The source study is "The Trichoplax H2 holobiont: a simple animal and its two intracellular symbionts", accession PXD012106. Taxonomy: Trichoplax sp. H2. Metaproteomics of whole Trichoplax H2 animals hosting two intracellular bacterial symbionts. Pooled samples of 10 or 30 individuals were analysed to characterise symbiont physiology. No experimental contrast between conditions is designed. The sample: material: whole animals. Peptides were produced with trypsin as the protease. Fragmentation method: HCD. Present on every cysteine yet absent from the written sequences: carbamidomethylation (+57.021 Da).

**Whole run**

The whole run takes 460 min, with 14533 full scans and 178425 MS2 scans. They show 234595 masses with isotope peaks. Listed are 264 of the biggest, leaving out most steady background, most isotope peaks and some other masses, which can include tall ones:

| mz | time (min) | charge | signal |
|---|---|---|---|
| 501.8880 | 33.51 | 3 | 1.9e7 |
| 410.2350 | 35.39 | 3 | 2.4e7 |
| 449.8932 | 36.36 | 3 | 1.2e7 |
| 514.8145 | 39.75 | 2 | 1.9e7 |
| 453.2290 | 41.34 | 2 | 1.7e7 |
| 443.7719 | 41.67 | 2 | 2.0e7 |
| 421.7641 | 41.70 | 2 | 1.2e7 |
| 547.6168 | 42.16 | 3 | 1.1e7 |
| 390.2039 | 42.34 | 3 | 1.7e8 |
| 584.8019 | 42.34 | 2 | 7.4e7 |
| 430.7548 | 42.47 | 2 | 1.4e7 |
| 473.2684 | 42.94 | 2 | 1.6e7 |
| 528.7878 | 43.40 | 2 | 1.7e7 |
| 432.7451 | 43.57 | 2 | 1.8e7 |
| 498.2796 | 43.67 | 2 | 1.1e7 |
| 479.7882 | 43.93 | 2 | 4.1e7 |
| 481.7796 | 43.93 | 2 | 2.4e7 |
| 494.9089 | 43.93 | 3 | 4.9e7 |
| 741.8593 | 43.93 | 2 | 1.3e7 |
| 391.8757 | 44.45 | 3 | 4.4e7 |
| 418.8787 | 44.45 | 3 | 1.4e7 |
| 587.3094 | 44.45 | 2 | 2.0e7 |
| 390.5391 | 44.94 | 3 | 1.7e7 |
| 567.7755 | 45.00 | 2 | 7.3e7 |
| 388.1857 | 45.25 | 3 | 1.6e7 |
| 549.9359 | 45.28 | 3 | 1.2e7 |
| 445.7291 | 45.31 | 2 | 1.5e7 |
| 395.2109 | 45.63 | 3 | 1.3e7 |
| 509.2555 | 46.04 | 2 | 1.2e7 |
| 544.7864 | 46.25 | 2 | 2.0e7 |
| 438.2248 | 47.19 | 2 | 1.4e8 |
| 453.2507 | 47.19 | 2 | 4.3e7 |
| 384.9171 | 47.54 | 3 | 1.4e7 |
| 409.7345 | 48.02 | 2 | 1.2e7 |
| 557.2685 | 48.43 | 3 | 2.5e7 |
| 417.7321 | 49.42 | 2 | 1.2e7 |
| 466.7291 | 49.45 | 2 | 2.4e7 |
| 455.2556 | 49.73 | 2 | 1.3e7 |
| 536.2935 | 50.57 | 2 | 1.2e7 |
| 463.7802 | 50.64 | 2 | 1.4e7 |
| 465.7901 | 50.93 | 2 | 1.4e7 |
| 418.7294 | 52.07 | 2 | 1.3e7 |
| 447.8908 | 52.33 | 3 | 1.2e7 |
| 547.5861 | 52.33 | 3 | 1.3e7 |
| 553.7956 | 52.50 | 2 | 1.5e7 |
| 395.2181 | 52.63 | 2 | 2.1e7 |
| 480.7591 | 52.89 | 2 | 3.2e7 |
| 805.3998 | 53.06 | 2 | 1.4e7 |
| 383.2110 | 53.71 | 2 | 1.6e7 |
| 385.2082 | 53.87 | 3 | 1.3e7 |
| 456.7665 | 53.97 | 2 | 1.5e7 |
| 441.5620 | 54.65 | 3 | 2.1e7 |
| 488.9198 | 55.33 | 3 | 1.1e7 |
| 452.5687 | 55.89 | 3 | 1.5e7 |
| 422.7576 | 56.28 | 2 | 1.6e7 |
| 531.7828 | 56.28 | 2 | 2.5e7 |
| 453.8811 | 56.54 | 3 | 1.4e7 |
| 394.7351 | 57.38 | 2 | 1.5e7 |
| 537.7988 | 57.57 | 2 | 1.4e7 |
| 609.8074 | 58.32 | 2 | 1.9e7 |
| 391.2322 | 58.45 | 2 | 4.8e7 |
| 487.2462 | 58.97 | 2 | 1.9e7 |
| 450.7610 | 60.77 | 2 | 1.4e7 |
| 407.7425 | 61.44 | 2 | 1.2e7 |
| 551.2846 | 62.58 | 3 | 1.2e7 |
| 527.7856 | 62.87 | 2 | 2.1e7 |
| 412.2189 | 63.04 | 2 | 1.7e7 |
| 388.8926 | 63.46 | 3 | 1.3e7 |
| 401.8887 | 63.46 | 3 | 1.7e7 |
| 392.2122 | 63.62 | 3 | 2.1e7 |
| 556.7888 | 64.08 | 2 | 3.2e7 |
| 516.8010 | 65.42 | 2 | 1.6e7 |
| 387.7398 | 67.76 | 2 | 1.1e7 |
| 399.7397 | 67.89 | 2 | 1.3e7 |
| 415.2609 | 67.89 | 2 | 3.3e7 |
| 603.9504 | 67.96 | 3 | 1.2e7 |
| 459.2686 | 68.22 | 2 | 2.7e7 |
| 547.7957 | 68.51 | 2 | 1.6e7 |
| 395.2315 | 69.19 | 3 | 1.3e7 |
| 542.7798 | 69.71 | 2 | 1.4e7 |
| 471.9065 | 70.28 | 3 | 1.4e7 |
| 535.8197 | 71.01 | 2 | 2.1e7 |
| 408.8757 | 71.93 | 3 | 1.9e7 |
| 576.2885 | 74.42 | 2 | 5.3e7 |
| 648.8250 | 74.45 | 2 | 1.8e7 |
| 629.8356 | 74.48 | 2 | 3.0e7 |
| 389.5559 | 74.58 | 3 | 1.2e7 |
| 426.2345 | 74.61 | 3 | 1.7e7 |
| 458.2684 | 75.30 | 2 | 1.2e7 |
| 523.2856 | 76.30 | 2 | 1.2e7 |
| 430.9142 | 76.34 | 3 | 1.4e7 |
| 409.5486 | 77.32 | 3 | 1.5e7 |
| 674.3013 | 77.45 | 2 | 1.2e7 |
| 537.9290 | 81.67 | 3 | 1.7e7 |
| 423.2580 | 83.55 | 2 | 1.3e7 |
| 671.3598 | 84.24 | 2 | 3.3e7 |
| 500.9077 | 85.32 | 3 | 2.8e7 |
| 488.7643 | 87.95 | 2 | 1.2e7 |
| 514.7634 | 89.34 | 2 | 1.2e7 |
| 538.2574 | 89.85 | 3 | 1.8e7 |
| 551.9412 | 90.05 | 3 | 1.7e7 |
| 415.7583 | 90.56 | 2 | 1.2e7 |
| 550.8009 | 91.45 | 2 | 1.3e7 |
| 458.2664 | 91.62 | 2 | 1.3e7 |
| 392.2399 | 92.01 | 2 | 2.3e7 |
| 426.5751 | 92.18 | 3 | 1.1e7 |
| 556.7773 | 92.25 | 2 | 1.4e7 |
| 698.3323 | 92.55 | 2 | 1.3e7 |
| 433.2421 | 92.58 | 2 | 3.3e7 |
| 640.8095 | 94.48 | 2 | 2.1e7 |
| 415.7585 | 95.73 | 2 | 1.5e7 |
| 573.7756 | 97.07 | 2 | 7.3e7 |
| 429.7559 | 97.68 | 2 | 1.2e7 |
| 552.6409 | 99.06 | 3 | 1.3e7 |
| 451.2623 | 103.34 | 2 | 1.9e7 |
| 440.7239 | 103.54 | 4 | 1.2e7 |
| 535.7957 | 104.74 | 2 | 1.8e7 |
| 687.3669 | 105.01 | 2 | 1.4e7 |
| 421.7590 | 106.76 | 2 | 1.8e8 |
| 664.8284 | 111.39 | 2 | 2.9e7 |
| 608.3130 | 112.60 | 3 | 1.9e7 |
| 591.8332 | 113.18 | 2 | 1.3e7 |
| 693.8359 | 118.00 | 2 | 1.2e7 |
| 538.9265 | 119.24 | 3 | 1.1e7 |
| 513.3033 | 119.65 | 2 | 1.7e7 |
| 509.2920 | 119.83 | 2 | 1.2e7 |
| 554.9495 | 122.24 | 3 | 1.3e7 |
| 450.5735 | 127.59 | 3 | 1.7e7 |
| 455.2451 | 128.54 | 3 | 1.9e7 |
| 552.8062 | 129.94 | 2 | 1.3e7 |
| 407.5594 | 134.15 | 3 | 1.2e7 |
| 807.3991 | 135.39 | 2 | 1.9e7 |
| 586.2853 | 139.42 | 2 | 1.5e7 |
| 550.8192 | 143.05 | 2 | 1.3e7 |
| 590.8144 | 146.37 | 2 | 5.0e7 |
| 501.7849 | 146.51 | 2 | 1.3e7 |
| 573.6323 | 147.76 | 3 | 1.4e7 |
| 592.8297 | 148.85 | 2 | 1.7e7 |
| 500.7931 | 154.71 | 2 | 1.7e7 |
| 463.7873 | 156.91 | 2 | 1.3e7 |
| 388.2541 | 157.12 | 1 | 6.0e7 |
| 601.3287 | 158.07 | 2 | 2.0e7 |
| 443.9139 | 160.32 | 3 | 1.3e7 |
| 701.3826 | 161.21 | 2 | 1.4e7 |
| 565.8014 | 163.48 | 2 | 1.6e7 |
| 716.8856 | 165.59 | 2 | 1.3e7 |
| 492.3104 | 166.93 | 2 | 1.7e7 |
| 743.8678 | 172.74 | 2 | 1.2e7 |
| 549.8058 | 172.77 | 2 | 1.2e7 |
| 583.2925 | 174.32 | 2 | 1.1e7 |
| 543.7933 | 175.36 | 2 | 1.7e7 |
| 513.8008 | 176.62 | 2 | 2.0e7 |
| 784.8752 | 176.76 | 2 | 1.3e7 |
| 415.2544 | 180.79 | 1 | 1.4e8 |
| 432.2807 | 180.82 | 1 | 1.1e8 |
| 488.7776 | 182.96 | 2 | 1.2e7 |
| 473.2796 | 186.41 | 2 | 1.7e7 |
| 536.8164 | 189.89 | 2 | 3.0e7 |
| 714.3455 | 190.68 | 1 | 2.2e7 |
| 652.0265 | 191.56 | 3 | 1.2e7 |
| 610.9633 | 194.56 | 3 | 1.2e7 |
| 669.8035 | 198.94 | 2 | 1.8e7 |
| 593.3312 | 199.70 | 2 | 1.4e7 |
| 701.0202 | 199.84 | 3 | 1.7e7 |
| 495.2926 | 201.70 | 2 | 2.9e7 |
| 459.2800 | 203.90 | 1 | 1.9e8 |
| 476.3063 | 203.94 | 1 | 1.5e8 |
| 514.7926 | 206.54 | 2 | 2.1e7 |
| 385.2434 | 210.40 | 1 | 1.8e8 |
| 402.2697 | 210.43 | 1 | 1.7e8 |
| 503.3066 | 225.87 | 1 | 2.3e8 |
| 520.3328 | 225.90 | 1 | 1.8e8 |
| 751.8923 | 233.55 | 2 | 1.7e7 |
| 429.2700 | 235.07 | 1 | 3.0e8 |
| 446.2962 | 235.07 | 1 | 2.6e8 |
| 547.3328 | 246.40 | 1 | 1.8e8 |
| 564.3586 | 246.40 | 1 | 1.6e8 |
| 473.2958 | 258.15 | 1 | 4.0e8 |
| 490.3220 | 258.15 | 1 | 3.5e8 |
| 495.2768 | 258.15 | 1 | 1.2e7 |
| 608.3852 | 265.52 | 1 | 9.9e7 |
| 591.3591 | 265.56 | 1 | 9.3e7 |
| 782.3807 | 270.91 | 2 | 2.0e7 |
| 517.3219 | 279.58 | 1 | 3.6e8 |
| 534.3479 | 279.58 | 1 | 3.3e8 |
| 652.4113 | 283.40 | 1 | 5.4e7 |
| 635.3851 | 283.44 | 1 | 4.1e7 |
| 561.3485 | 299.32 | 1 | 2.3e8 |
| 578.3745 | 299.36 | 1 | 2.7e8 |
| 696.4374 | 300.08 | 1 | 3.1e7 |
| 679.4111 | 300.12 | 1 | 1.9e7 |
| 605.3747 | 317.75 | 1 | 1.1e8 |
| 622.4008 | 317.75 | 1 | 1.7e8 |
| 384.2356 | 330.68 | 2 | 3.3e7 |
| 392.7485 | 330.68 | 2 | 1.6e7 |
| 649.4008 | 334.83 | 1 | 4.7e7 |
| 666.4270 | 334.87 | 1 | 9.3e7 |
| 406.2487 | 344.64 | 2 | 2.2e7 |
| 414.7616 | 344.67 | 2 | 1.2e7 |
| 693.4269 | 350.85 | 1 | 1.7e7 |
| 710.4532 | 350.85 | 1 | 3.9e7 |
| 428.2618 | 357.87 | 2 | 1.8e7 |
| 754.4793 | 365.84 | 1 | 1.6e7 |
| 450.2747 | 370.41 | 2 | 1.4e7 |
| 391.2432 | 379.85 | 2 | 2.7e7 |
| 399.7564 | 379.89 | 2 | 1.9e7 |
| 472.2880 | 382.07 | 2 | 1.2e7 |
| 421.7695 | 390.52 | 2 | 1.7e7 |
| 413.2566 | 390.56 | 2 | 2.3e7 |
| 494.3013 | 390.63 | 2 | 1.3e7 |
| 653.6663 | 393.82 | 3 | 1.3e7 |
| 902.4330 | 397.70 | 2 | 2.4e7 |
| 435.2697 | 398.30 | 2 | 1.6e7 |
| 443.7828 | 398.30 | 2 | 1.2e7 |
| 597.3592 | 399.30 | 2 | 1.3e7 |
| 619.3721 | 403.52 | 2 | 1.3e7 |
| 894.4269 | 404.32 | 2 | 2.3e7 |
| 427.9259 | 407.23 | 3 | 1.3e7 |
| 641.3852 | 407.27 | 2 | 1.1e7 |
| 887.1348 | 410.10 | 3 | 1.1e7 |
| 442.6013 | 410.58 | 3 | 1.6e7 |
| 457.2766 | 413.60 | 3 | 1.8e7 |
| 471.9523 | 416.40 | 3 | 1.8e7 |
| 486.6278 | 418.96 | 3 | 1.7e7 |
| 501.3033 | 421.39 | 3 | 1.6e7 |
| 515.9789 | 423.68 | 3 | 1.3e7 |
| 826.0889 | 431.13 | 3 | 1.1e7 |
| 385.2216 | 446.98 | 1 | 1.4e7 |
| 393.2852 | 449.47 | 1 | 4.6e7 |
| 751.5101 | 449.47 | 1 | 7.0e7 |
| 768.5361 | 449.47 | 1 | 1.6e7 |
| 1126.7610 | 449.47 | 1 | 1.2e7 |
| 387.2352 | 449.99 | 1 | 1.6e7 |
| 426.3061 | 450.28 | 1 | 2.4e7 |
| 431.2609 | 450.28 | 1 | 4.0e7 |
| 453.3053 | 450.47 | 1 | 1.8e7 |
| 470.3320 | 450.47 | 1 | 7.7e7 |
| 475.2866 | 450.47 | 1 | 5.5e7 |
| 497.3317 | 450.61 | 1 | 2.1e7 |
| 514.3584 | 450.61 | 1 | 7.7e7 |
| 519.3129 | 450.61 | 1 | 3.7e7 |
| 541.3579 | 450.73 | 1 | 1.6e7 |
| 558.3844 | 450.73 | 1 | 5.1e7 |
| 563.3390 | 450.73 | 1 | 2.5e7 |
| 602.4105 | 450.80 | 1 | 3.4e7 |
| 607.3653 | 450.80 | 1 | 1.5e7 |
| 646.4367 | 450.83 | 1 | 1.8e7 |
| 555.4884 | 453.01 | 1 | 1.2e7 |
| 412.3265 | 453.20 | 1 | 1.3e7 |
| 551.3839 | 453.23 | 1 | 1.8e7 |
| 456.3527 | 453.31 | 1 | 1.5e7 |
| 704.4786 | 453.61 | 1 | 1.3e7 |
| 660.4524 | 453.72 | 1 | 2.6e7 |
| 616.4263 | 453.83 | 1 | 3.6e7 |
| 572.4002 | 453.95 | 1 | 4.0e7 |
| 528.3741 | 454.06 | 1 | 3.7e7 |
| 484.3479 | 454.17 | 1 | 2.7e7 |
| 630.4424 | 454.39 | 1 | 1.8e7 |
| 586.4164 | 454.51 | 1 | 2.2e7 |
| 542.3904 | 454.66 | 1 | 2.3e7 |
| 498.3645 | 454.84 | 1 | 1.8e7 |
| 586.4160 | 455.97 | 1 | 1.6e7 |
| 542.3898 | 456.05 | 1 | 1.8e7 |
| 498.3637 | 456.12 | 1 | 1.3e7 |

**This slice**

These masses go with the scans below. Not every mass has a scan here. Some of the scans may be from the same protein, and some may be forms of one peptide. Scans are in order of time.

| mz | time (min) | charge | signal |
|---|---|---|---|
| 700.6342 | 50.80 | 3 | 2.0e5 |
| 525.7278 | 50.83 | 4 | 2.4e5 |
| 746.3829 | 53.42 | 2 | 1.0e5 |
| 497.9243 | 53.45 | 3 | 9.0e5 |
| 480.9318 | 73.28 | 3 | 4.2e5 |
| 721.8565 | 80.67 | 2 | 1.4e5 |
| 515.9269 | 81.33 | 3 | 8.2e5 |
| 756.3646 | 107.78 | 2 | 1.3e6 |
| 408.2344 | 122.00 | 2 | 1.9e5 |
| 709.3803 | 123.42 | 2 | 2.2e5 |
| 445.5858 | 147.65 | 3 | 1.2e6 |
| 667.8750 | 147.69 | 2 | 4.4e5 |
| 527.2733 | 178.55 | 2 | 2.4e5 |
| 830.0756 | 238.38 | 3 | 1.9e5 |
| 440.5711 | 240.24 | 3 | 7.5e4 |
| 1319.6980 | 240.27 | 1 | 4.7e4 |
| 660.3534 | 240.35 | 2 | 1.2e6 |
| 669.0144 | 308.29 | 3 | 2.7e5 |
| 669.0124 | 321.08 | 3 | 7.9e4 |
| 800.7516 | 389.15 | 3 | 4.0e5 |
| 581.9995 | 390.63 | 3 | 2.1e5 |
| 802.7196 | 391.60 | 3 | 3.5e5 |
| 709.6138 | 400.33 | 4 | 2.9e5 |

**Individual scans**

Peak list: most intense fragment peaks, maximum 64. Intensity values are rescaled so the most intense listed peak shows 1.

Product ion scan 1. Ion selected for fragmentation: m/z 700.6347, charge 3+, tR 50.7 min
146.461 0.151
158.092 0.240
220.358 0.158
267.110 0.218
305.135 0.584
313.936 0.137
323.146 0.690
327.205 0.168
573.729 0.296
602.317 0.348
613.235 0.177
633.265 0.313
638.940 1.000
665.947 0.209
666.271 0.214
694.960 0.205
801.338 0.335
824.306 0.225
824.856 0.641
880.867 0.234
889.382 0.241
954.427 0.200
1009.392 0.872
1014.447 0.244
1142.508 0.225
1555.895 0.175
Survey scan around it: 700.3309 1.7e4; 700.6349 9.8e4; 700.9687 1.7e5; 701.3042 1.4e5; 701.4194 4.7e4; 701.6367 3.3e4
Marked peaks: 824.306 y7, 1009.392 y9 +GQ, 573.729 y10^2 +H, 666.271 y12^2 +AN, 824.856 y15^2 +GLF, 889.382 y16^2 +E, 638.940 y17^3 +H, 323.146 b3 +NAH, 267.110 y5-17^2, 880.867 y16-17^2, 305.135 b3-18, 158.092 a2, 694.960 precursor-17^3
Peptide: NAHEGLFANHGQNCCAGSR
Probability correct: 0.90
Other possibilities: none in contention

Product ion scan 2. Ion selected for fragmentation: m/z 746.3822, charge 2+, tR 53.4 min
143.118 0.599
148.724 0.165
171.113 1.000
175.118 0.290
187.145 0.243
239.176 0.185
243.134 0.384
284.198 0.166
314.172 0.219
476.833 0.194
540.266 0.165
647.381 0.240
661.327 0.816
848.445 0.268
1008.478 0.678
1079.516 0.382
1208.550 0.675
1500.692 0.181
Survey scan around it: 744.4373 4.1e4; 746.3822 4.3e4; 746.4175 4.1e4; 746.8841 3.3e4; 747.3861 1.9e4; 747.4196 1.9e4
Marked peaks: 175.118 y1 +R, 647.381 y6, 848.445 y8 +SN, 1008.478 y9 +C, 1079.516 y10 +A, 540.266 y10^2, 1208.550 y11 +E, 661.327 y12^2 +L, 171.113 b2 +AV, 284.198 b3 +L, 143.118 a2, 243.134 internal LE, 314.172 internal LEA
Peptide: AVLEACSNSGTVKR
Probability correct: 0.99
Other possibilities: none in contention

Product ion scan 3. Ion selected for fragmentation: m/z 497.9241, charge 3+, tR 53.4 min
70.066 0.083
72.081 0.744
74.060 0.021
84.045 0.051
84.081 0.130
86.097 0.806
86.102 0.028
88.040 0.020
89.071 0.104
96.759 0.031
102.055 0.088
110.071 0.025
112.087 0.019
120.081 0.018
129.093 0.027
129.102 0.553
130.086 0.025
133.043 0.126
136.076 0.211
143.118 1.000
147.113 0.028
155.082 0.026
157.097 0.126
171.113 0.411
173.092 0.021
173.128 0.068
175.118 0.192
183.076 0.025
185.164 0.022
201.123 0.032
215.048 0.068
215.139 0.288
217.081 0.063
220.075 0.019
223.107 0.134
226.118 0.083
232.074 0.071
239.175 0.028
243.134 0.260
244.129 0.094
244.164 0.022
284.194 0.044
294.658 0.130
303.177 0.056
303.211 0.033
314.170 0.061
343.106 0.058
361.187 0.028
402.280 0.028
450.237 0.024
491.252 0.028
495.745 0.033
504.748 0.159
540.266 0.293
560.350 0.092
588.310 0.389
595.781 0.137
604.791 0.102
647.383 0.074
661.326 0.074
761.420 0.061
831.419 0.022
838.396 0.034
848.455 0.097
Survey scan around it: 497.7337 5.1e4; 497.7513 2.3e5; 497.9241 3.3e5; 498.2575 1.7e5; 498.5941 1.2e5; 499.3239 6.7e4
Same neutral mass as scan 2, in a different charge state and at about the same time. Shared peaks include that scan's b2, b3, y1, y6, y8, y10^2 and y12^2.
Marked peaks: 175.118 y1 +R, 303.211 y2 +K, 402.280 y3 +V, 560.350 y5 +GT, 647.383 y6 +S, 761.420 y7 +N, 848.455 y8 +S, 504.748 y9^2 +C, 540.266 y10^2 +A, 604.791 y11^2 +E, 661.326 y12^2 +L, 171.113 b2 +AV, 284.194 b3 +L, 831.419 y8-17, 495.745 y9-18^2, 595.781 y11-18^2, 143.118 a2, 173.128 internal TV-28, 201.123 internal TV, 215.139 internal LE-28, 232.074 internal AC, 243.134 internal LE, 314.170 internal LEA, 72.081 imm(V), 74.060 imm(T), 84.045 imm(E-18), 84.081 imm(K-17), 86.097 imm(L/I), 102.055 imm(E), 112.087 imm(R-17), 133.043 imm(C(cam))
Peptide: AVLEACSNSGTVKR
Probability correct: 0.99
Other possibilities: none in contention

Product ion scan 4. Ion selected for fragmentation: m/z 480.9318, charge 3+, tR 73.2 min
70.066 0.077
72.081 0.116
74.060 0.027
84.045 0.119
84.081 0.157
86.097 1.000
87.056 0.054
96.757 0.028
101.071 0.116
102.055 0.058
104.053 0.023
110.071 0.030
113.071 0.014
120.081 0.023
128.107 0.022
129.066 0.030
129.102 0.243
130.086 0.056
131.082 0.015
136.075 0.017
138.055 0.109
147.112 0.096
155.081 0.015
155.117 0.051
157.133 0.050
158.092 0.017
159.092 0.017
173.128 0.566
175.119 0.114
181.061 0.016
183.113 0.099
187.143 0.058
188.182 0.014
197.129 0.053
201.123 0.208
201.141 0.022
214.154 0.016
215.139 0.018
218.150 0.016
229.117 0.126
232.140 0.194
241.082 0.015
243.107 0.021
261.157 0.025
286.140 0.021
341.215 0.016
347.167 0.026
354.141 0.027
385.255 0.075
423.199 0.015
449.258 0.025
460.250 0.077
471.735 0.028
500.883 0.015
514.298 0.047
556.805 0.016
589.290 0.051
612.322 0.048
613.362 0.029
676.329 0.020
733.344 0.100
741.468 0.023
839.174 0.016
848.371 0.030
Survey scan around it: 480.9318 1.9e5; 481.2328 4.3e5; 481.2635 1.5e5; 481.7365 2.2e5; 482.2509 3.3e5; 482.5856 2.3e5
Marked peaks: 175.119 y1 +R, 385.255 y3 +PL, 514.298 y4 +E, 613.362 y5 +V, 741.468 y6 +K, 556.805 y9^2 +NQE, 201.123 b2 +SL, 158.092 y1-17, 612.322 y10-17^2, 183.113 b2-18, 173.128 a2, 229.117 internal VE, 243.107 internal QN, 70.066 imm(P), 72.081 imm(V), 84.045 imm(E-18), 84.081 imm(K-17), 86.097 imm(L/I), 87.056 imm(N), 101.071 imm(Q), 102.055 imm(E)
Peptide: SLQNQEKVEPLR
Probability correct: 0.99
Other possibilities: none in contention

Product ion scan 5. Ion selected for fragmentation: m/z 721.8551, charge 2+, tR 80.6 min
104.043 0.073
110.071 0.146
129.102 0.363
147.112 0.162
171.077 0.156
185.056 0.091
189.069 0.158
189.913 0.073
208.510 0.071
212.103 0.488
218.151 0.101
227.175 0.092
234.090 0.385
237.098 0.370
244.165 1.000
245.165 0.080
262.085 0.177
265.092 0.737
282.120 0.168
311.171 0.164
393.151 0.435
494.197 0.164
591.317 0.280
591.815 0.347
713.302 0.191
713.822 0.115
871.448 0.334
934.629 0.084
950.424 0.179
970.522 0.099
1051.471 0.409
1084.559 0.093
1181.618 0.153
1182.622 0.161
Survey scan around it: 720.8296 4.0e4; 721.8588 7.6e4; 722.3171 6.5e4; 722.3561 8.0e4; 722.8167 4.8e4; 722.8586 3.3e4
Marked peaks: 147.112 y1 +K, 244.165 y2 +P, 871.448 y9, 970.522 y10 +V, 1084.559 y11 +N, 1181.618 y12 +P, 591.317 y12^2, 262.085 b2 +CT, 129.102 y1-18, 713.302 b7-17, 234.090 a2, 311.171 internal PNV, 591.815 y12^2+i, 1182.622 y12+i
Peptide: CTPNVGTGQNAVPK
Probability correct: 0.90
Other possibilities: none in contention

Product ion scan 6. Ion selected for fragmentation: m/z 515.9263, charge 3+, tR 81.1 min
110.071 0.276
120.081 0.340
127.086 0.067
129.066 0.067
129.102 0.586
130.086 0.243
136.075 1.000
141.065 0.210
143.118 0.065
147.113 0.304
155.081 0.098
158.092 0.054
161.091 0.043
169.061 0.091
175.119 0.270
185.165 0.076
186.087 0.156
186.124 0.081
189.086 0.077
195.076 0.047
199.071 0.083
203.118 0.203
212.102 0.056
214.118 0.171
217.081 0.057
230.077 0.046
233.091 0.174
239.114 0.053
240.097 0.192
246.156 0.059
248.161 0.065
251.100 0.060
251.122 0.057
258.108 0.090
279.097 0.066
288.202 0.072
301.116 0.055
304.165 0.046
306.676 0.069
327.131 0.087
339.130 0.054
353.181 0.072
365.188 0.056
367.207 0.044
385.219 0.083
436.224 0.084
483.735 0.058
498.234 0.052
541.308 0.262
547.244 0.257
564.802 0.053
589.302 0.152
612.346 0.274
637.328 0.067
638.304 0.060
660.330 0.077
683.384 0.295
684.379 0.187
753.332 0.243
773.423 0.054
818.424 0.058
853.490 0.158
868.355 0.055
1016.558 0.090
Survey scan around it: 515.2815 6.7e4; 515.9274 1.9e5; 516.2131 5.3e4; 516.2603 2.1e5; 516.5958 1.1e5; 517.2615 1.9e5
Marked peaks: 147.113 y1 +K, 248.161 y2 +T, 385.219 y3 +H, 541.308 y5 +GV, 612.346 y6 +A, 306.676 y6^2, 683.384 y7 +A, 853.490 y9 +GL, 1016.558 y10 +Y, 186.087 b2 +AN, 301.116 b3 +D, 129.102 y1-18, 130.086 y1-17, 367.207 y3-18, 169.061 b2-17, 158.092 a2, 129.066 internal AG, 189.086 internal DT-28, 199.071 internal DT-18, 217.081 internal DT, 230.077 internal ND, 239.114 internal HT, 110.071 imm(H), 136.075 imm(Y)
Peptide: ANDTQYGLAAGVHTK
Probability correct: 0.99
Other possibilities: none in contention

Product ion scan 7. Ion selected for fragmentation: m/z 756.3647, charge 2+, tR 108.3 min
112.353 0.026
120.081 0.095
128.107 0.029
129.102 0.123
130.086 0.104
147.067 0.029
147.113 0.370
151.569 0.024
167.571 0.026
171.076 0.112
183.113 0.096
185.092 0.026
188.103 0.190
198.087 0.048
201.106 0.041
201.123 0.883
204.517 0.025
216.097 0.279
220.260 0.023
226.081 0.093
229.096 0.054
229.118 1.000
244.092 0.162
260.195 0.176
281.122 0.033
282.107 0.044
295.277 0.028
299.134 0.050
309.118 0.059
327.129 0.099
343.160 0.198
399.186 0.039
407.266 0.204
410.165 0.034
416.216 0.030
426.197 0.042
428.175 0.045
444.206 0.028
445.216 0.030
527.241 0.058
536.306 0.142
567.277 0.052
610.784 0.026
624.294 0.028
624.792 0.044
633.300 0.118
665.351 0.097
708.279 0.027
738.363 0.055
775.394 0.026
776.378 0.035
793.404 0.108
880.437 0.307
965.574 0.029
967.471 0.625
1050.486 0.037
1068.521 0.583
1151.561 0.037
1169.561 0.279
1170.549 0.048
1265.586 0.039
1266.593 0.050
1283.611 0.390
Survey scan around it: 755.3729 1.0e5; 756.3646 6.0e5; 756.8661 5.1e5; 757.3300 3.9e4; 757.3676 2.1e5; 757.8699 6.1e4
Marked peaks: 147.113 y1 +K, 260.195 y2 +L, 407.266 y3 +F, 536.306 y4 +E, 665.351 y5 +E, 793.404 y6 +Q, 880.437 y7 +S, 967.471 y8 +S, 1068.521 y9 +T, 1169.561 y10 +T, 1283.611 y11 +N, 229.118 b2 +VE, 343.160 b3 +N, 444.206 b4 +T, 129.102 y1-18, 130.086 y1-17, 775.394 y6-18, 776.378 y6-17, 1151.561 y10-18, 1265.586 y11-18, 1266.593 y11-17, 633.300 y11-18^2, 426.197 b4-18, 527.241 b5-18, 201.123 a2, 416.216 a4, 188.103 internal NT-28, 198.087 internal NT-18, 216.097 internal NT, 226.081 internal EN-18, 244.092 internal EN, 120.081 imm(F)
Peptide: VENTTSSQEEFLK
Probability correct: 0.75
Other possibilities: other 0.25

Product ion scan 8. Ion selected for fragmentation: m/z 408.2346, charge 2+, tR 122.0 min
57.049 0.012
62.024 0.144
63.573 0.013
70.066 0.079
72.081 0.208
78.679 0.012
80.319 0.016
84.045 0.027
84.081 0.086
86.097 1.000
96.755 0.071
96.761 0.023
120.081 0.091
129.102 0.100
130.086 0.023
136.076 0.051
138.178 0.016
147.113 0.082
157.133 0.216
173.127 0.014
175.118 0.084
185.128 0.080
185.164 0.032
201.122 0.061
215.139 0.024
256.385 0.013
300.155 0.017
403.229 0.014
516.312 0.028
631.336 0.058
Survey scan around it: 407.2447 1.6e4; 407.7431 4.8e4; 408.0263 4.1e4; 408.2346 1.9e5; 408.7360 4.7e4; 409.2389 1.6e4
Marked peaks: 175.118 y1 +R, 403.229 y3 +ID, 516.312 y4 +L, 631.336 y5 +D, 185.128 b2 +LA, 300.155 b3 +D, 157.133 a2, 86.097 imm(L/I)
Peptide: LADLIDR
Probability correct: 0.85
Other possibilities: other 0.15

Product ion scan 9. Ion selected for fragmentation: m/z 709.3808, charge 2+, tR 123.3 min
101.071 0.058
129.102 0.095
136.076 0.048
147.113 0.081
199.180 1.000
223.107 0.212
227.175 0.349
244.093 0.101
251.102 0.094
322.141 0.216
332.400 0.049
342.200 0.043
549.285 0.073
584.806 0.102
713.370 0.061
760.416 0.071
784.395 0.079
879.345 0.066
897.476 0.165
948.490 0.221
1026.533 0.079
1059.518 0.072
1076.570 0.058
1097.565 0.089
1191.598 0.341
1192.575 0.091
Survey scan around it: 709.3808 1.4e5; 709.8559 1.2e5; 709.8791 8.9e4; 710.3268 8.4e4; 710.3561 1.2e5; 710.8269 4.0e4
Marked peaks: 147.113 y1 +K, 760.416 y7, 948.490 y9 +ST, 1076.570 y10 +Q, 1191.598 y11 +D, 227.175 b2 +II, 342.200 b3 +D, 129.102 y1-18, 1059.518 y10-17, 199.180 a2, 244.093 internal DQ, 101.071 imm(Q)
Peptide: IIDQSTGNELTVK
Probability correct: 0.90
Other possibilities: none in contention
Likely co-fragmented peptide: SYAAEIAHNISSR (2+, m/z 709.85): 251.102 b2, 322.141 b3, 713.370 y6, 1026.533 y9, 1097.565 y10

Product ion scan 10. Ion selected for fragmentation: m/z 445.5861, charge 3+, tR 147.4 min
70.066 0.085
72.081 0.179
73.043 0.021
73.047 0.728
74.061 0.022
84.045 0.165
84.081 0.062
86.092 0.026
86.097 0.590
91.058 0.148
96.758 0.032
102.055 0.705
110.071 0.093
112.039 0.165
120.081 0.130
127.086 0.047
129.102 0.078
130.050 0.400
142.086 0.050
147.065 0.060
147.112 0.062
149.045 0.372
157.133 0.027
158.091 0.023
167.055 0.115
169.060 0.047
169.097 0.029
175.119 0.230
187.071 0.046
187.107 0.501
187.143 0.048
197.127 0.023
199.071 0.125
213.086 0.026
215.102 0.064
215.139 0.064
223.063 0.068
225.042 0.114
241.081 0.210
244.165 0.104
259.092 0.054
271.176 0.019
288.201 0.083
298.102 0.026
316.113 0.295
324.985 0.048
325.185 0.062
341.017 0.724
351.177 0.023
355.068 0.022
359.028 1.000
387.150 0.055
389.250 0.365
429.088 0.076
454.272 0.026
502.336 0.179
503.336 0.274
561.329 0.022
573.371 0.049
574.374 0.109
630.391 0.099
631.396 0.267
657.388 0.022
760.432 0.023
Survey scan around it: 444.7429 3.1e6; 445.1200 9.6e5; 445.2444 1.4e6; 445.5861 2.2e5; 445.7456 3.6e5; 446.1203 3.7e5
Marked peaks: 175.119 y1 +R, 288.201 y2 +I, 389.250 y3 +T, 502.336 y4 +L, 760.432 y7 +NGS, 158.091 y1-17, 271.176 y2-17, 74.061 imm(T), 86.097 imm(L/I)
Peptide: YILNANGSLTIR
Probability correct: 0.75
Other possibilities: other 0.25

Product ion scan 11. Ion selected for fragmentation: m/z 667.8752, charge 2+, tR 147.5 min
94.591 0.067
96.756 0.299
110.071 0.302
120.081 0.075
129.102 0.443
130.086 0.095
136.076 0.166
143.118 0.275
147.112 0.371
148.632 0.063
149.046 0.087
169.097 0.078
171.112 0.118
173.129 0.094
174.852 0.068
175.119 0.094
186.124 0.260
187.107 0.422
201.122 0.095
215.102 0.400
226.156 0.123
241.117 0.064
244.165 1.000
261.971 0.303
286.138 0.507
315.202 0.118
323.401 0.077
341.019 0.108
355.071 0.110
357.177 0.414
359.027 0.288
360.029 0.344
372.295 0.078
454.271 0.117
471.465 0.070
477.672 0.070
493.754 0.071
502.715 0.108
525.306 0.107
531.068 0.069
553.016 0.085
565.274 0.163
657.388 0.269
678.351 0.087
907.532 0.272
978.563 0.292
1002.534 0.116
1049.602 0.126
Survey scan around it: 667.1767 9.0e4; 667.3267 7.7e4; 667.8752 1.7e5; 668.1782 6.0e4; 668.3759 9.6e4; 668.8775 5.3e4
Marked peaks: 147.112 y1 +K, 244.165 y2 +P, 315.202 y3 +A, 657.388 y7, 907.532 y9 +HI, 454.271 y9^2, 978.563 y10 +A, 1049.602 y11 +A, 525.306 y11^2, 215.102 b2 +DV, 286.138 b3 +A, 357.177 b4 +A, 565.274 b6 +AH, 678.351 b7 +I, 129.102 y1-18, 130.086 y1-17, 226.156 y2-18, 1002.534 b11-18, 187.107 a2, 143.118 internal VA-28, 169.097 internal AP, 171.112 internal VA, 110.071 imm(H)
Peptide: DVAAAHIAGLTAPK
Probability correct: 0.99
Other possibilities: none in contention

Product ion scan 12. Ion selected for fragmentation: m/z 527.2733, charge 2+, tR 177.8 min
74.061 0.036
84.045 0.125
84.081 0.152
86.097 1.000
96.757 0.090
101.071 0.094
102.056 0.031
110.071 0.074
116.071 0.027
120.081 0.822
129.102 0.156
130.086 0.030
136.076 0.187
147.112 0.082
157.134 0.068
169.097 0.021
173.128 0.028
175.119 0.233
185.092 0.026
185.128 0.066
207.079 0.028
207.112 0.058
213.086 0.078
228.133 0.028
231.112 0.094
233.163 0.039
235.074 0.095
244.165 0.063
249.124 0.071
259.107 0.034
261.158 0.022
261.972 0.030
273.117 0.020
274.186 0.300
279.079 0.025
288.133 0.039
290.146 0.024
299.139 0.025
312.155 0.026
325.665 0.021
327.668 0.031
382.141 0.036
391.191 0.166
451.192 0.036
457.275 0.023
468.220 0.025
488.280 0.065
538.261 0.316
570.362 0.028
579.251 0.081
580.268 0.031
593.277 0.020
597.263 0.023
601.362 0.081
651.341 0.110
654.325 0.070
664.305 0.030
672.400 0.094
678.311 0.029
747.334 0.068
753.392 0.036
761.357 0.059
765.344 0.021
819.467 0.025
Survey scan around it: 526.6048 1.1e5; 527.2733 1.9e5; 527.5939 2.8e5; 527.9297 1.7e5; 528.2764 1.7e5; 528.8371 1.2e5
Marked peaks: 175.119 y1 +R, 274.186 y2 +V, 488.280 y4 +VD, 601.362 y5 +I, 672.400 y6 +A, 819.467 y7 +F, 235.074 b2 +M[+15.9949]S, 382.141 b3 +F, 207.079 a2, 157.134 internal AI-28, 185.128 internal AI, 86.097 imm(L/I), 120.081 imm(F)
Peptide: M[+15.9949]SFAIVDVR
Probability correct: 0.99
Other possibilities: none in contention
Likely co-fragmented peptide: ETTHQVSFLFTDR (3+, m/z 527.59): 290.146 y2, 391.191 y3, 538.261 y4, 597.263 b5, 651.341 y5

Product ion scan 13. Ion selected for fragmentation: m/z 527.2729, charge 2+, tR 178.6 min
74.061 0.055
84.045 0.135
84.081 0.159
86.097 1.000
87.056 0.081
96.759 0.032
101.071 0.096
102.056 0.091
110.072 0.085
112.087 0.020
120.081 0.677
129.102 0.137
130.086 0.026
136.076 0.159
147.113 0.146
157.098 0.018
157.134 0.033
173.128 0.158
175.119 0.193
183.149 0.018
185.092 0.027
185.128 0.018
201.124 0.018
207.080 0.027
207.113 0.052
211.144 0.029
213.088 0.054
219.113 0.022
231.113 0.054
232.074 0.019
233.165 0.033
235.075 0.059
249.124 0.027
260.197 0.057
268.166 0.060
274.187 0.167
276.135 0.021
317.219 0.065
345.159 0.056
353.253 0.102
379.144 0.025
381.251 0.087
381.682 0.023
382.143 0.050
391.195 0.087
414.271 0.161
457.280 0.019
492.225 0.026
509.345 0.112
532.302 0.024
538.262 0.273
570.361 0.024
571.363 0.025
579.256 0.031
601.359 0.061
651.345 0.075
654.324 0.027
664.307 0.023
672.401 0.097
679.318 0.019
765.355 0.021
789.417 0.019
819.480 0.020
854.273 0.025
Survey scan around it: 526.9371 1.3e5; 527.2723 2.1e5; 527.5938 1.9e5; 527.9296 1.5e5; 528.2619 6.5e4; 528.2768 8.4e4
Same precursor as scan 12. Shared peaks include that scan's b2, b3, y1, y2, y5, y6 and y7.
Marked peaks: 175.119 y1 +R, 274.187 y2 +V, 601.359 y5 +IVD, 672.401 y6 +A, 819.480 y7 +F, 235.075 b2 +M[+15.9949]S, 382.143 b3 +F, 207.080 a2, 157.134 internal AI-28, 185.128 internal AI, 219.113 internal FA, 86.097 imm(L/I), 112.087 imm(R-17), 120.081 imm(F)
Peptide: M[+15.9949]SFAIVDVR
Probability correct: 0.98
Other possibilities: none in contention

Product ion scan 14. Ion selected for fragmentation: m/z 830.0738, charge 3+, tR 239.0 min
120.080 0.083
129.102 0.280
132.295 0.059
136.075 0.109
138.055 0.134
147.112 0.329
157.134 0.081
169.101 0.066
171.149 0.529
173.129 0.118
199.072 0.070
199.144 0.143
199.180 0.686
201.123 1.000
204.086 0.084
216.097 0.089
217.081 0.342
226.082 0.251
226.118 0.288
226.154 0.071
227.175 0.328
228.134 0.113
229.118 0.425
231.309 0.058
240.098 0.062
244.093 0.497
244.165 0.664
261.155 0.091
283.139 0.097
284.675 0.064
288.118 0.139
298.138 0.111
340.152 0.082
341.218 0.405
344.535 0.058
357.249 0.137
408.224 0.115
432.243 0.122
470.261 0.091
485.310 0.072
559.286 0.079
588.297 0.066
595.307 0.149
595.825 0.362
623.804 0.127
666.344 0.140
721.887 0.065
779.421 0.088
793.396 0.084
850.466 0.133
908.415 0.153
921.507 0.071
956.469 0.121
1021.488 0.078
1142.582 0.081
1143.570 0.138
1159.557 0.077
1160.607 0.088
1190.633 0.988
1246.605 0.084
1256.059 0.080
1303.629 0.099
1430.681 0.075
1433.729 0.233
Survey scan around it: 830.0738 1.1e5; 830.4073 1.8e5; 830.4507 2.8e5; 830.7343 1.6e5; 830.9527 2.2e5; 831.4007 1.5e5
Marked peaks: 147.112 y1 +K, 261.155 y2 +N, 408.224 y3 +F, 793.396 y6 +QEQ, 908.415 y7 +D, 1021.488 y8 +I, 1246.605 y10 +PQ, 623.804 y10^2, 1303.629 y11 +G, 199.144 b2 +VV, 129.102 y1-18, 171.149 a2, 120.080 imm(F)
Peptide: VVGDPFTNVQQGPQIDQEQFNK
Probability correct: 0.90
Other possibilities: none in contention

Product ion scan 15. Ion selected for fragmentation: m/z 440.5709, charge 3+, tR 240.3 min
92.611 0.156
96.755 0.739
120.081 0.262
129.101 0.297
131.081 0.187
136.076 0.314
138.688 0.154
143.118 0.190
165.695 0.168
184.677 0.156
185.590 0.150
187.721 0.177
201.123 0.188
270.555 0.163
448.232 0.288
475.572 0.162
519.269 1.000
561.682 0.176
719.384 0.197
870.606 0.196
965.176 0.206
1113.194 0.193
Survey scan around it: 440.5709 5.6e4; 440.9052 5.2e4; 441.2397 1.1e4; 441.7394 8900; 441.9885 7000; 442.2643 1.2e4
Marked peaks: 448.232 y3 +CLR, 519.269 y4 +A, 719.384 y6 +SI, 131.081 a2
Peptide: SADITLSIACLR
Probability correct: 0.90
Other possibilities: none in contention

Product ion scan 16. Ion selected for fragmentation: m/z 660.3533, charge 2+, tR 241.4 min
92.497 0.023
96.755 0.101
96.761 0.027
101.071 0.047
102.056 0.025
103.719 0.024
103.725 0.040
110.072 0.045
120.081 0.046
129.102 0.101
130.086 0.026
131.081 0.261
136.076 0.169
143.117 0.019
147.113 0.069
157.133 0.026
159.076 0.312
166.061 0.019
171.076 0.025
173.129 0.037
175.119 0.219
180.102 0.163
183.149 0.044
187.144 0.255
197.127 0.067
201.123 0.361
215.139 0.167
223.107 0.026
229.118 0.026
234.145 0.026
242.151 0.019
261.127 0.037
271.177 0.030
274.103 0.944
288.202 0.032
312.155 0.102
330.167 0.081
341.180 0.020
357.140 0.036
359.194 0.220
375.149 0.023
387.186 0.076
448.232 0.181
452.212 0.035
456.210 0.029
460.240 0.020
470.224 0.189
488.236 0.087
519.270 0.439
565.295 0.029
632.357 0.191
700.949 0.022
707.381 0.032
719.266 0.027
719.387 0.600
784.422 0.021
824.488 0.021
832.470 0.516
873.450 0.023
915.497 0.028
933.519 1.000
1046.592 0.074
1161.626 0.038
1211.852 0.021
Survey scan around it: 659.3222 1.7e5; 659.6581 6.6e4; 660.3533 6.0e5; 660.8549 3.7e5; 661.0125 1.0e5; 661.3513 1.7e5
Same neutral mass as scan 15, at another charge. Recurring here: scan 15's y3, y4 and y6.
Marked peaks: 175.119 y1 +R, 288.202 y2 +L, 448.232 y3 +C, 519.270 y4 +A, 632.357 y5 +I, 719.387 y6 +S, 832.470 y7 +L, 933.519 y8 +T, 1046.592 y9 +I, 1161.626 y10 +D, 159.076 b2 +SA, 274.103 b3 +D, 387.186 b4 +I, 488.236 b5 +T, 271.177 y2-17, 915.497 y8-18, 470.224 b5-18, 131.081 a2, 359.194 a4, 460.240 a5, 173.129 internal LS-28, 187.144 internal IT-28, 197.127 internal IT-18, 201.123 internal LS, 215.139 internal IT, 229.118 internal DI, 312.155 internal DIT-18, 330.167 internal DIT
Peptide: SADITLSIACLR
Probability correct: 0.99
Other possibilities: none in contention

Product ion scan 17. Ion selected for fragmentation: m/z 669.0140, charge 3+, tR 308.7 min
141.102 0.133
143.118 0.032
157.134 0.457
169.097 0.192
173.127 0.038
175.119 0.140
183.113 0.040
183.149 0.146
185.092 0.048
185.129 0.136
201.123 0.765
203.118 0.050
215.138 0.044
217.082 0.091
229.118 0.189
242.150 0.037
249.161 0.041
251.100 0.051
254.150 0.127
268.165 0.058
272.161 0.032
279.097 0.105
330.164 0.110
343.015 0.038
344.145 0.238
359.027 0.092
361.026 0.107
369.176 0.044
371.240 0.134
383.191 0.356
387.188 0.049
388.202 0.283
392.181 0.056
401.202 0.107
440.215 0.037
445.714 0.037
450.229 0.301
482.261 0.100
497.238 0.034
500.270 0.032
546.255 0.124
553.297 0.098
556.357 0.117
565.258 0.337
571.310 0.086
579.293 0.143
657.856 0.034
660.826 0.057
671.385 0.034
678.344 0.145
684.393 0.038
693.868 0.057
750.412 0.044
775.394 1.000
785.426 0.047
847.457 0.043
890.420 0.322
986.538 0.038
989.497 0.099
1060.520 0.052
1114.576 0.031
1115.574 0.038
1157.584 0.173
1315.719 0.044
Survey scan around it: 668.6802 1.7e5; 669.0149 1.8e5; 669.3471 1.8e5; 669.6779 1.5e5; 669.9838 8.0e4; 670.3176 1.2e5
Marked peaks: 175.119 y1 +R, 371.240 y3 +PV, 556.357 y5 +GK, 785.426 y7 +DN, 1114.576 y10 +ESL, 657.856 y12^2 +SL, 229.118 b2 +DI, 344.145 b3 +D, 201.123 a2, 254.150 internal LAS-18, 272.161 internal LAS, 330.164 internal SLE, 392.181 internal IDY, 401.202 internal ASLE, 1115.574 y10+i
Peptide: DIDYLASLESLDNGKPVR
Probability correct: 0.90
Other possibilities: none in contention

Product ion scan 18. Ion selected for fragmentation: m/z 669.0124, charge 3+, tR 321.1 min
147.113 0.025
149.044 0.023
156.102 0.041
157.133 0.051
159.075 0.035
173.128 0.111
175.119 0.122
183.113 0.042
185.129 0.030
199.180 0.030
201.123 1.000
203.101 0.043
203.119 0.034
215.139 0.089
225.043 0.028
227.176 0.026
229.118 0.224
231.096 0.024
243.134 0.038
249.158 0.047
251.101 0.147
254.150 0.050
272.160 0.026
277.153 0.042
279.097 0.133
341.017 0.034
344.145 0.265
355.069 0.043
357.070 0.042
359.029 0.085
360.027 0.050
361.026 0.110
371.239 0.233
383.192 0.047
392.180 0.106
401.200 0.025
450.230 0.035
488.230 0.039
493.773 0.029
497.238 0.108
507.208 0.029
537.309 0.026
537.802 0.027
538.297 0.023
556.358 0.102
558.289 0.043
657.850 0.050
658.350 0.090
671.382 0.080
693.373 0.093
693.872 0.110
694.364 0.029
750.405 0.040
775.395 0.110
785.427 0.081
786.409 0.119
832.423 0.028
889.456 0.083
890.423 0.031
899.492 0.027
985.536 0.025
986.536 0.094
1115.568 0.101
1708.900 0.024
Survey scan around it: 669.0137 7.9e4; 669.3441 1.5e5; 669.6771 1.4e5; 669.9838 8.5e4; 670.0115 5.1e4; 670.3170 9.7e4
The same precursor as scan 17, but 12 min later. The peaks in common include that scan's b2, b3, y1, y3, y5, y7 and y12^2.
Marked peaks: 175.119 y1 +R, 371.239 y3 +PV, 556.358 y5 +GK, 785.427 y7 +DN, 985.536 y9 +SL, 657.850 y12^2 +SLE, 693.373 y13^2 +A, 229.118 b2 +DI, 344.145 b3 +D, 507.208 b4 +Y, 201.123 a2, 157.133 internal LA-28, 159.075 internal AS, 185.129 internal LA, 215.139 internal LE-28, 243.134 internal LE, 249.158 internal YL-28, 251.101 internal DY-28, 254.150 internal LAS-18, 272.160 internal LAS, 277.153 internal YL, 279.097 internal DY, 392.180 internal IDY, 401.200 internal ASLE, 693.872 y13^2+i
Peptide: DIDYLASLESLDNGKPVR
Probability correct: 0.98
Other possibilities: none in contention

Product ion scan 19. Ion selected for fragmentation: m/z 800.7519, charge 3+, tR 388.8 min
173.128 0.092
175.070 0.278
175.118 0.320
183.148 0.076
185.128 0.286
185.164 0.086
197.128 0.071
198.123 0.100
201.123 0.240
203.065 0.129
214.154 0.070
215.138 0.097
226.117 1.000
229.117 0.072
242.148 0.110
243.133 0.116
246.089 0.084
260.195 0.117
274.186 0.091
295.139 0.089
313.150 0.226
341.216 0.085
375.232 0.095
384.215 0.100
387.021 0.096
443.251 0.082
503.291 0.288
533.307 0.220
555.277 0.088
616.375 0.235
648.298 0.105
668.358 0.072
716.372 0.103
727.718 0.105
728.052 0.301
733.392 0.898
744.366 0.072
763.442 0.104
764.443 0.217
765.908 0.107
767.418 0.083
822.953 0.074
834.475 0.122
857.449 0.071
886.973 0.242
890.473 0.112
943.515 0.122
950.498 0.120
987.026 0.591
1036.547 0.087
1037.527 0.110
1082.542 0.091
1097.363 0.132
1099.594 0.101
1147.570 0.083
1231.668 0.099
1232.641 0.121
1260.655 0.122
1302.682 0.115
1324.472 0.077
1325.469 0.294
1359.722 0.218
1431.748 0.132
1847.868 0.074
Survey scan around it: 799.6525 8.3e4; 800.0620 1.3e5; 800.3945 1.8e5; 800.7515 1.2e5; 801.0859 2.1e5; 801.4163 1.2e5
Marked peaks: 260.195 y2 +IK, 533.307 y4 +SW, 890.473 y7 +NKD, 1231.668 y10 +DLL, 1302.682 y11 +A, 1431.748 y12 +E, 716.372 y12^2, 765.908 y13^2 +V, 886.973 y15^2 +EL, 943.515 y16^2 +L, 987.026 y17^2 +S, 1099.594 y19^2 +PQ, 733.392 y19^3, 203.065 b2 +DS, 175.070 a2, 295.139 internal SPQ-18, 313.150 internal SPQ, 341.216 internal LLN, 443.251 internal SLEL, 555.277 internal PQSLE, 668.358 internal PQSLEL
Peptide: DSPQSLELVEADLLNKDSWIK
Probability correct: 0.99
Other possibilities: none in contention

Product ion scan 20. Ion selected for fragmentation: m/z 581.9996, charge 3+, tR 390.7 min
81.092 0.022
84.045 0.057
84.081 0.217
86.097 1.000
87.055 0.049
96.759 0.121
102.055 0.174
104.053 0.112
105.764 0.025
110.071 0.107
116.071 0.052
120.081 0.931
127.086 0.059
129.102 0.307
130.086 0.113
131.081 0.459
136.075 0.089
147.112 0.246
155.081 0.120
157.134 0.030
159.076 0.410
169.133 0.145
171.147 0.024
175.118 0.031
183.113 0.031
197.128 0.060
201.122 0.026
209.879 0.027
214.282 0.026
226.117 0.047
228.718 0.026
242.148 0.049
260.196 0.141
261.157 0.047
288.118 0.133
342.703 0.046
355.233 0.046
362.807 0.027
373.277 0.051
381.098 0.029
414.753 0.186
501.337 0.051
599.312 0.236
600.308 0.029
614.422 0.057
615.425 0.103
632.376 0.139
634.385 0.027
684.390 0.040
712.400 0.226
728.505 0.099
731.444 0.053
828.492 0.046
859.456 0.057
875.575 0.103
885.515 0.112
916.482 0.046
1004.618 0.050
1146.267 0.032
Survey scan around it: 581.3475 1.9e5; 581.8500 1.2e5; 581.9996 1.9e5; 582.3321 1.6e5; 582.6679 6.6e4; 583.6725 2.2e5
Marked peaks: 147.112 y1 +K, 260.196 y2 +L, 373.277 y3 +I, 501.337 y4 +Q, 632.376 y5 +M, 731.444 y6 +V, 828.492 y7 +P, 414.753 y7^2, 885.515 y8 +G, 599.312 b5, 712.400 b6 +I, 859.456 b7 +F, 916.482 b8 +G, 129.102 y1-18, 130.086 y1-17, 157.134 a2, 127.086 internal GP-28, 155.081 internal GP, 169.133 internal PV-28, 197.128 internal PV, 242.148 internal QI, 261.157 internal IF, 355.233 internal QIL, 84.045 imm(E-18), 84.081 imm(K-17), 86.097 imm(L/I), 102.055 imm(E), 104.053 imm(M), 120.081 imm(F)
Peptide: IAREEIFGPVMQILK
Probability correct: 0.99
Other possibilities: none in contention

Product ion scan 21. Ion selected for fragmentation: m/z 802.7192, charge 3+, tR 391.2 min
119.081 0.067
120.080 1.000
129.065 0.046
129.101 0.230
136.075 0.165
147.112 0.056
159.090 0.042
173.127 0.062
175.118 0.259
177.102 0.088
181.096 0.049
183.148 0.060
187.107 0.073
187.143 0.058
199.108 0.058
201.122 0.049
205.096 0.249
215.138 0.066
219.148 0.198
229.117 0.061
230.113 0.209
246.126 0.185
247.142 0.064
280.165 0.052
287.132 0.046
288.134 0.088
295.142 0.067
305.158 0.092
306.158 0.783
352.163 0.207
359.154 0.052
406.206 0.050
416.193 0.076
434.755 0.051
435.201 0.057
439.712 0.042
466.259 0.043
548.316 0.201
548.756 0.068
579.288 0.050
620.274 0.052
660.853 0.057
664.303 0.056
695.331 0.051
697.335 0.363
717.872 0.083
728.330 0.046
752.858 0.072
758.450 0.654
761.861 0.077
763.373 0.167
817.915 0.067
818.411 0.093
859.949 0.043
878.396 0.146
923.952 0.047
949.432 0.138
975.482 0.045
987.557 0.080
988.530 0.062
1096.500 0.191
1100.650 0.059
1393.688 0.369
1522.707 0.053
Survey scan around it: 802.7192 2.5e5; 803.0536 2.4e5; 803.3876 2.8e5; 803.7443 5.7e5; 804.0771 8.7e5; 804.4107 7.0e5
Marked peaks: 175.118 y1 +R, 306.158 y2 +M, 664.303 y5 +KDD, 763.373 y6 +V, 878.396 y7 +D, 439.712 y7^2, 949.432 y8 +A, 1096.500 y9 +F, 548.756 y9^2, 1393.688 y12 +PTV, 697.335 y12^2, 1522.707 y13 +E, 761.861 y13^2, 205.096 b2 +FG, 752.858 y13-18^2, 288.134 b3-18, 416.193 b4-18, 620.274 b6-18, 177.102 a2, 173.127 internal TV-28, 181.096 internal PT-18, 199.108 internal PT, 201.122 internal TV, 219.148 internal FV-28, 229.117 internal VE, 230.113 internal TQ, 247.142 internal FV, 287.132 internal GTQ, 295.142 internal FF, 352.163 internal GFF, 359.154 internal KDD, 120.080 imm(F)
Peptide: FGTQGFFVEPTVFADVKDDMR
Probability correct: 0.99
Other possibilities: none in contention

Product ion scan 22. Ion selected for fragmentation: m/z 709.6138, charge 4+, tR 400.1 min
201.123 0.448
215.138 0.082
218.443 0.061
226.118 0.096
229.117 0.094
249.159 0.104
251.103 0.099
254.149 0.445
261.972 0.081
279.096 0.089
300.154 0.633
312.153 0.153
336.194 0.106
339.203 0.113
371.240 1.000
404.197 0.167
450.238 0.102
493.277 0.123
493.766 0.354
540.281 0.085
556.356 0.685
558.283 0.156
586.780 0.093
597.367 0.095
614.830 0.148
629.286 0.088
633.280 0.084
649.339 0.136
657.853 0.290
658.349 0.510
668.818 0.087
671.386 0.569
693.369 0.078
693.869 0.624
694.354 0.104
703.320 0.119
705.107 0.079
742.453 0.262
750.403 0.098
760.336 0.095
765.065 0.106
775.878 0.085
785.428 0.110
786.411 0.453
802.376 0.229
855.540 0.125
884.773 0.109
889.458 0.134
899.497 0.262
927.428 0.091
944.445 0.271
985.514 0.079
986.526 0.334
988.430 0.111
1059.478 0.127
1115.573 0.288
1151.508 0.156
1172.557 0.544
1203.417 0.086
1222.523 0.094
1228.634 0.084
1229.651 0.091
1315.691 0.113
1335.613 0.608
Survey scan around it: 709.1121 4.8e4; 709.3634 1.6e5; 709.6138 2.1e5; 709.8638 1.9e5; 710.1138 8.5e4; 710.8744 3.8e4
Marked peaks: 371.240 y3 +PVR, 556.356 y5 +GK, 671.386 y6 +N[+0.9840], 336.194 y6^2, 786.411 y7 +D, 899.497 y8 +L, 986.526 y9 +S, 493.766 y9^2, 1115.573 y10 +E, 558.283 y10^2, 1228.634 y11 +L, 614.830 y11^2, 1315.691 y12 +S, 658.349 y12^2, 693.869 y13^2 +A, 750.403 y14^2 +L, 889.458 y16^2 +DY, 300.154 b3 +LAD, 944.445 b8, 1172.557 b10 +ID, 586.780 b10^2, 1335.613 b11 +Y, 649.339 y12-18^2, 927.428 b8-17, 705.107 precursor-17^4, 201.123 internal SL, 229.117 internal DL, 251.103 internal DY-28, 279.096 internal DY
Peptide: LADLMERDIDYLASLESLDN[+0.9840]GKPVR as its M+1 isotope
Probability correct: 0.90
Other possibilities: none in contention

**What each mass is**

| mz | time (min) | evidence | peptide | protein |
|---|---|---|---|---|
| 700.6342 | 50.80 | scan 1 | NAHEGLFANHGQNCCAGSR | Aldehyde dehydrogenase domain-containing protein (B3RSM8) |
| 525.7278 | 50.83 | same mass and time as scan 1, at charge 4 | NAHEGLFANHGQNCCAGSR | Aldehyde dehydrogenase domain-containing protein (B3RSM8) |
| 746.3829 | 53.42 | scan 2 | AVLEACSNSGTVKR | NAD-dependent epimerase/dehydratase domain-containing protein (B3RM42) |
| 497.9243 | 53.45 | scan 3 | AVLEACSNSGTVKR | NAD-dependent epimerase/dehydratase domain-containing protein (B3RM42) |
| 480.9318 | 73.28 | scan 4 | SLQNQEKVEPLR | NAD-dependent epimerase/dehydratase domain-containing protein (B3RM42) |
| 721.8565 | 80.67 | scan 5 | CTPNVGTGQNAVPK | Aminopeptidase (B3RU69) |
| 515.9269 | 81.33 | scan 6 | ANDTQYGLAAGVHTK | Aldehyde dehydrogenase domain-containing protein (B3RSM8) |
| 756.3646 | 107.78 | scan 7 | VENTTSSQEEFLK (uncertain) | - |
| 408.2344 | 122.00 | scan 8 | LADLIDR | a variant or close relative of Aldehyde dehydrogenase domain-containing protein (B3RSM8) |
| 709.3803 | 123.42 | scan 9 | IIDQSTGNELTVK | Aminopeptidase (B3RU69) |
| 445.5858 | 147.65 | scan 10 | YILNANGSLTIR (uncertain) | - |
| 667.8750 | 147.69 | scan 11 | DVAAAHIAGLTAPK | NAD-dependent epimerase/dehydratase domain-containing protein (B3RM42) |
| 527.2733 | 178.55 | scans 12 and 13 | M[+15.9949]SFAIVDVR | NAD-dependent epimerase/dehydratase domain-containing protein (B3RM42) |
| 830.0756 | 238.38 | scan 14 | VVGDPFTNVQQGPQIDQEQFNK | Aldehyde dehydrogenase domain-containing protein (B3RSM8) |
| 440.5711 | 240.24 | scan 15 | SADITLSIACLR | Aldehyde dehydrogenase domain-containing protein (B3RSM8) |
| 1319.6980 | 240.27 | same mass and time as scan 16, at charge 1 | SADITLSIACLR | Aldehyde dehydrogenase domain-containing protein (B3RSM8) |
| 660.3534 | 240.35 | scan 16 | SADITLSIACLR | Aldehyde dehydrogenase domain-containing protein (B3RSM8) |
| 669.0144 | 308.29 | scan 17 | DIDYLASLESLDNGKPVR | Aldehyde dehydrogenase domain-containing protein (B3RSM8) |
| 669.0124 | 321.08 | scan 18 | DIDYLASLESLDNGKPVR | Aldehyde dehydrogenase domain-containing protein (B3RSM8) |
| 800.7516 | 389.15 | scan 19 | DSPQSLELVEADLLNKDSWIK | NAD-dependent epimerase/dehydratase domain-containing protein (B3RM42) |
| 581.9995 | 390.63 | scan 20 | IAREEIFGPVMQILK | Aldehyde dehydrogenase domain-containing protein (B3RSM8) |
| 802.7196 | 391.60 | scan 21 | FGTQGFFVEPTVFADVKDDMR | Aldehyde dehydrogenase domain-containing protein (B3RSM8) |
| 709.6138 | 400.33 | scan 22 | LADLMERDIDYLASLESLDN[+0.9840]GKPVR as its M+1 isotope | Aldehyde dehydrogenase domain-containing protein (B3RSM8) |

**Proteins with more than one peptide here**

- Scans 1, 6, 8, 14, 15, 16, 17, 18, 20, 21 and 22: 9 peptides of Aldehyde dehydrogenase domain-containing protein (TRIADDRAFT_37388, B3RSM8, Trichoplax adhaerens) or of its close relatives.
- Scans 2, 3, 4, 11, 12, 13 and 19: 5 peptides of NAD-dependent epimerase/dehydratase domain-containing protein (TRIADDRAFT_52229, B3RM42, Trichoplax adhaerens). These scans cover residues 41-52, 57-77, 113-126 and 226-248 of its 357 residues.
- Scans 5 and 9: 2 peptides of Aminopeptidase (TRIADDRAFT_442, B3RU69, Trichoplax adhaerens). These scans cover residues 67-79 and 831-844 of its 867 residues.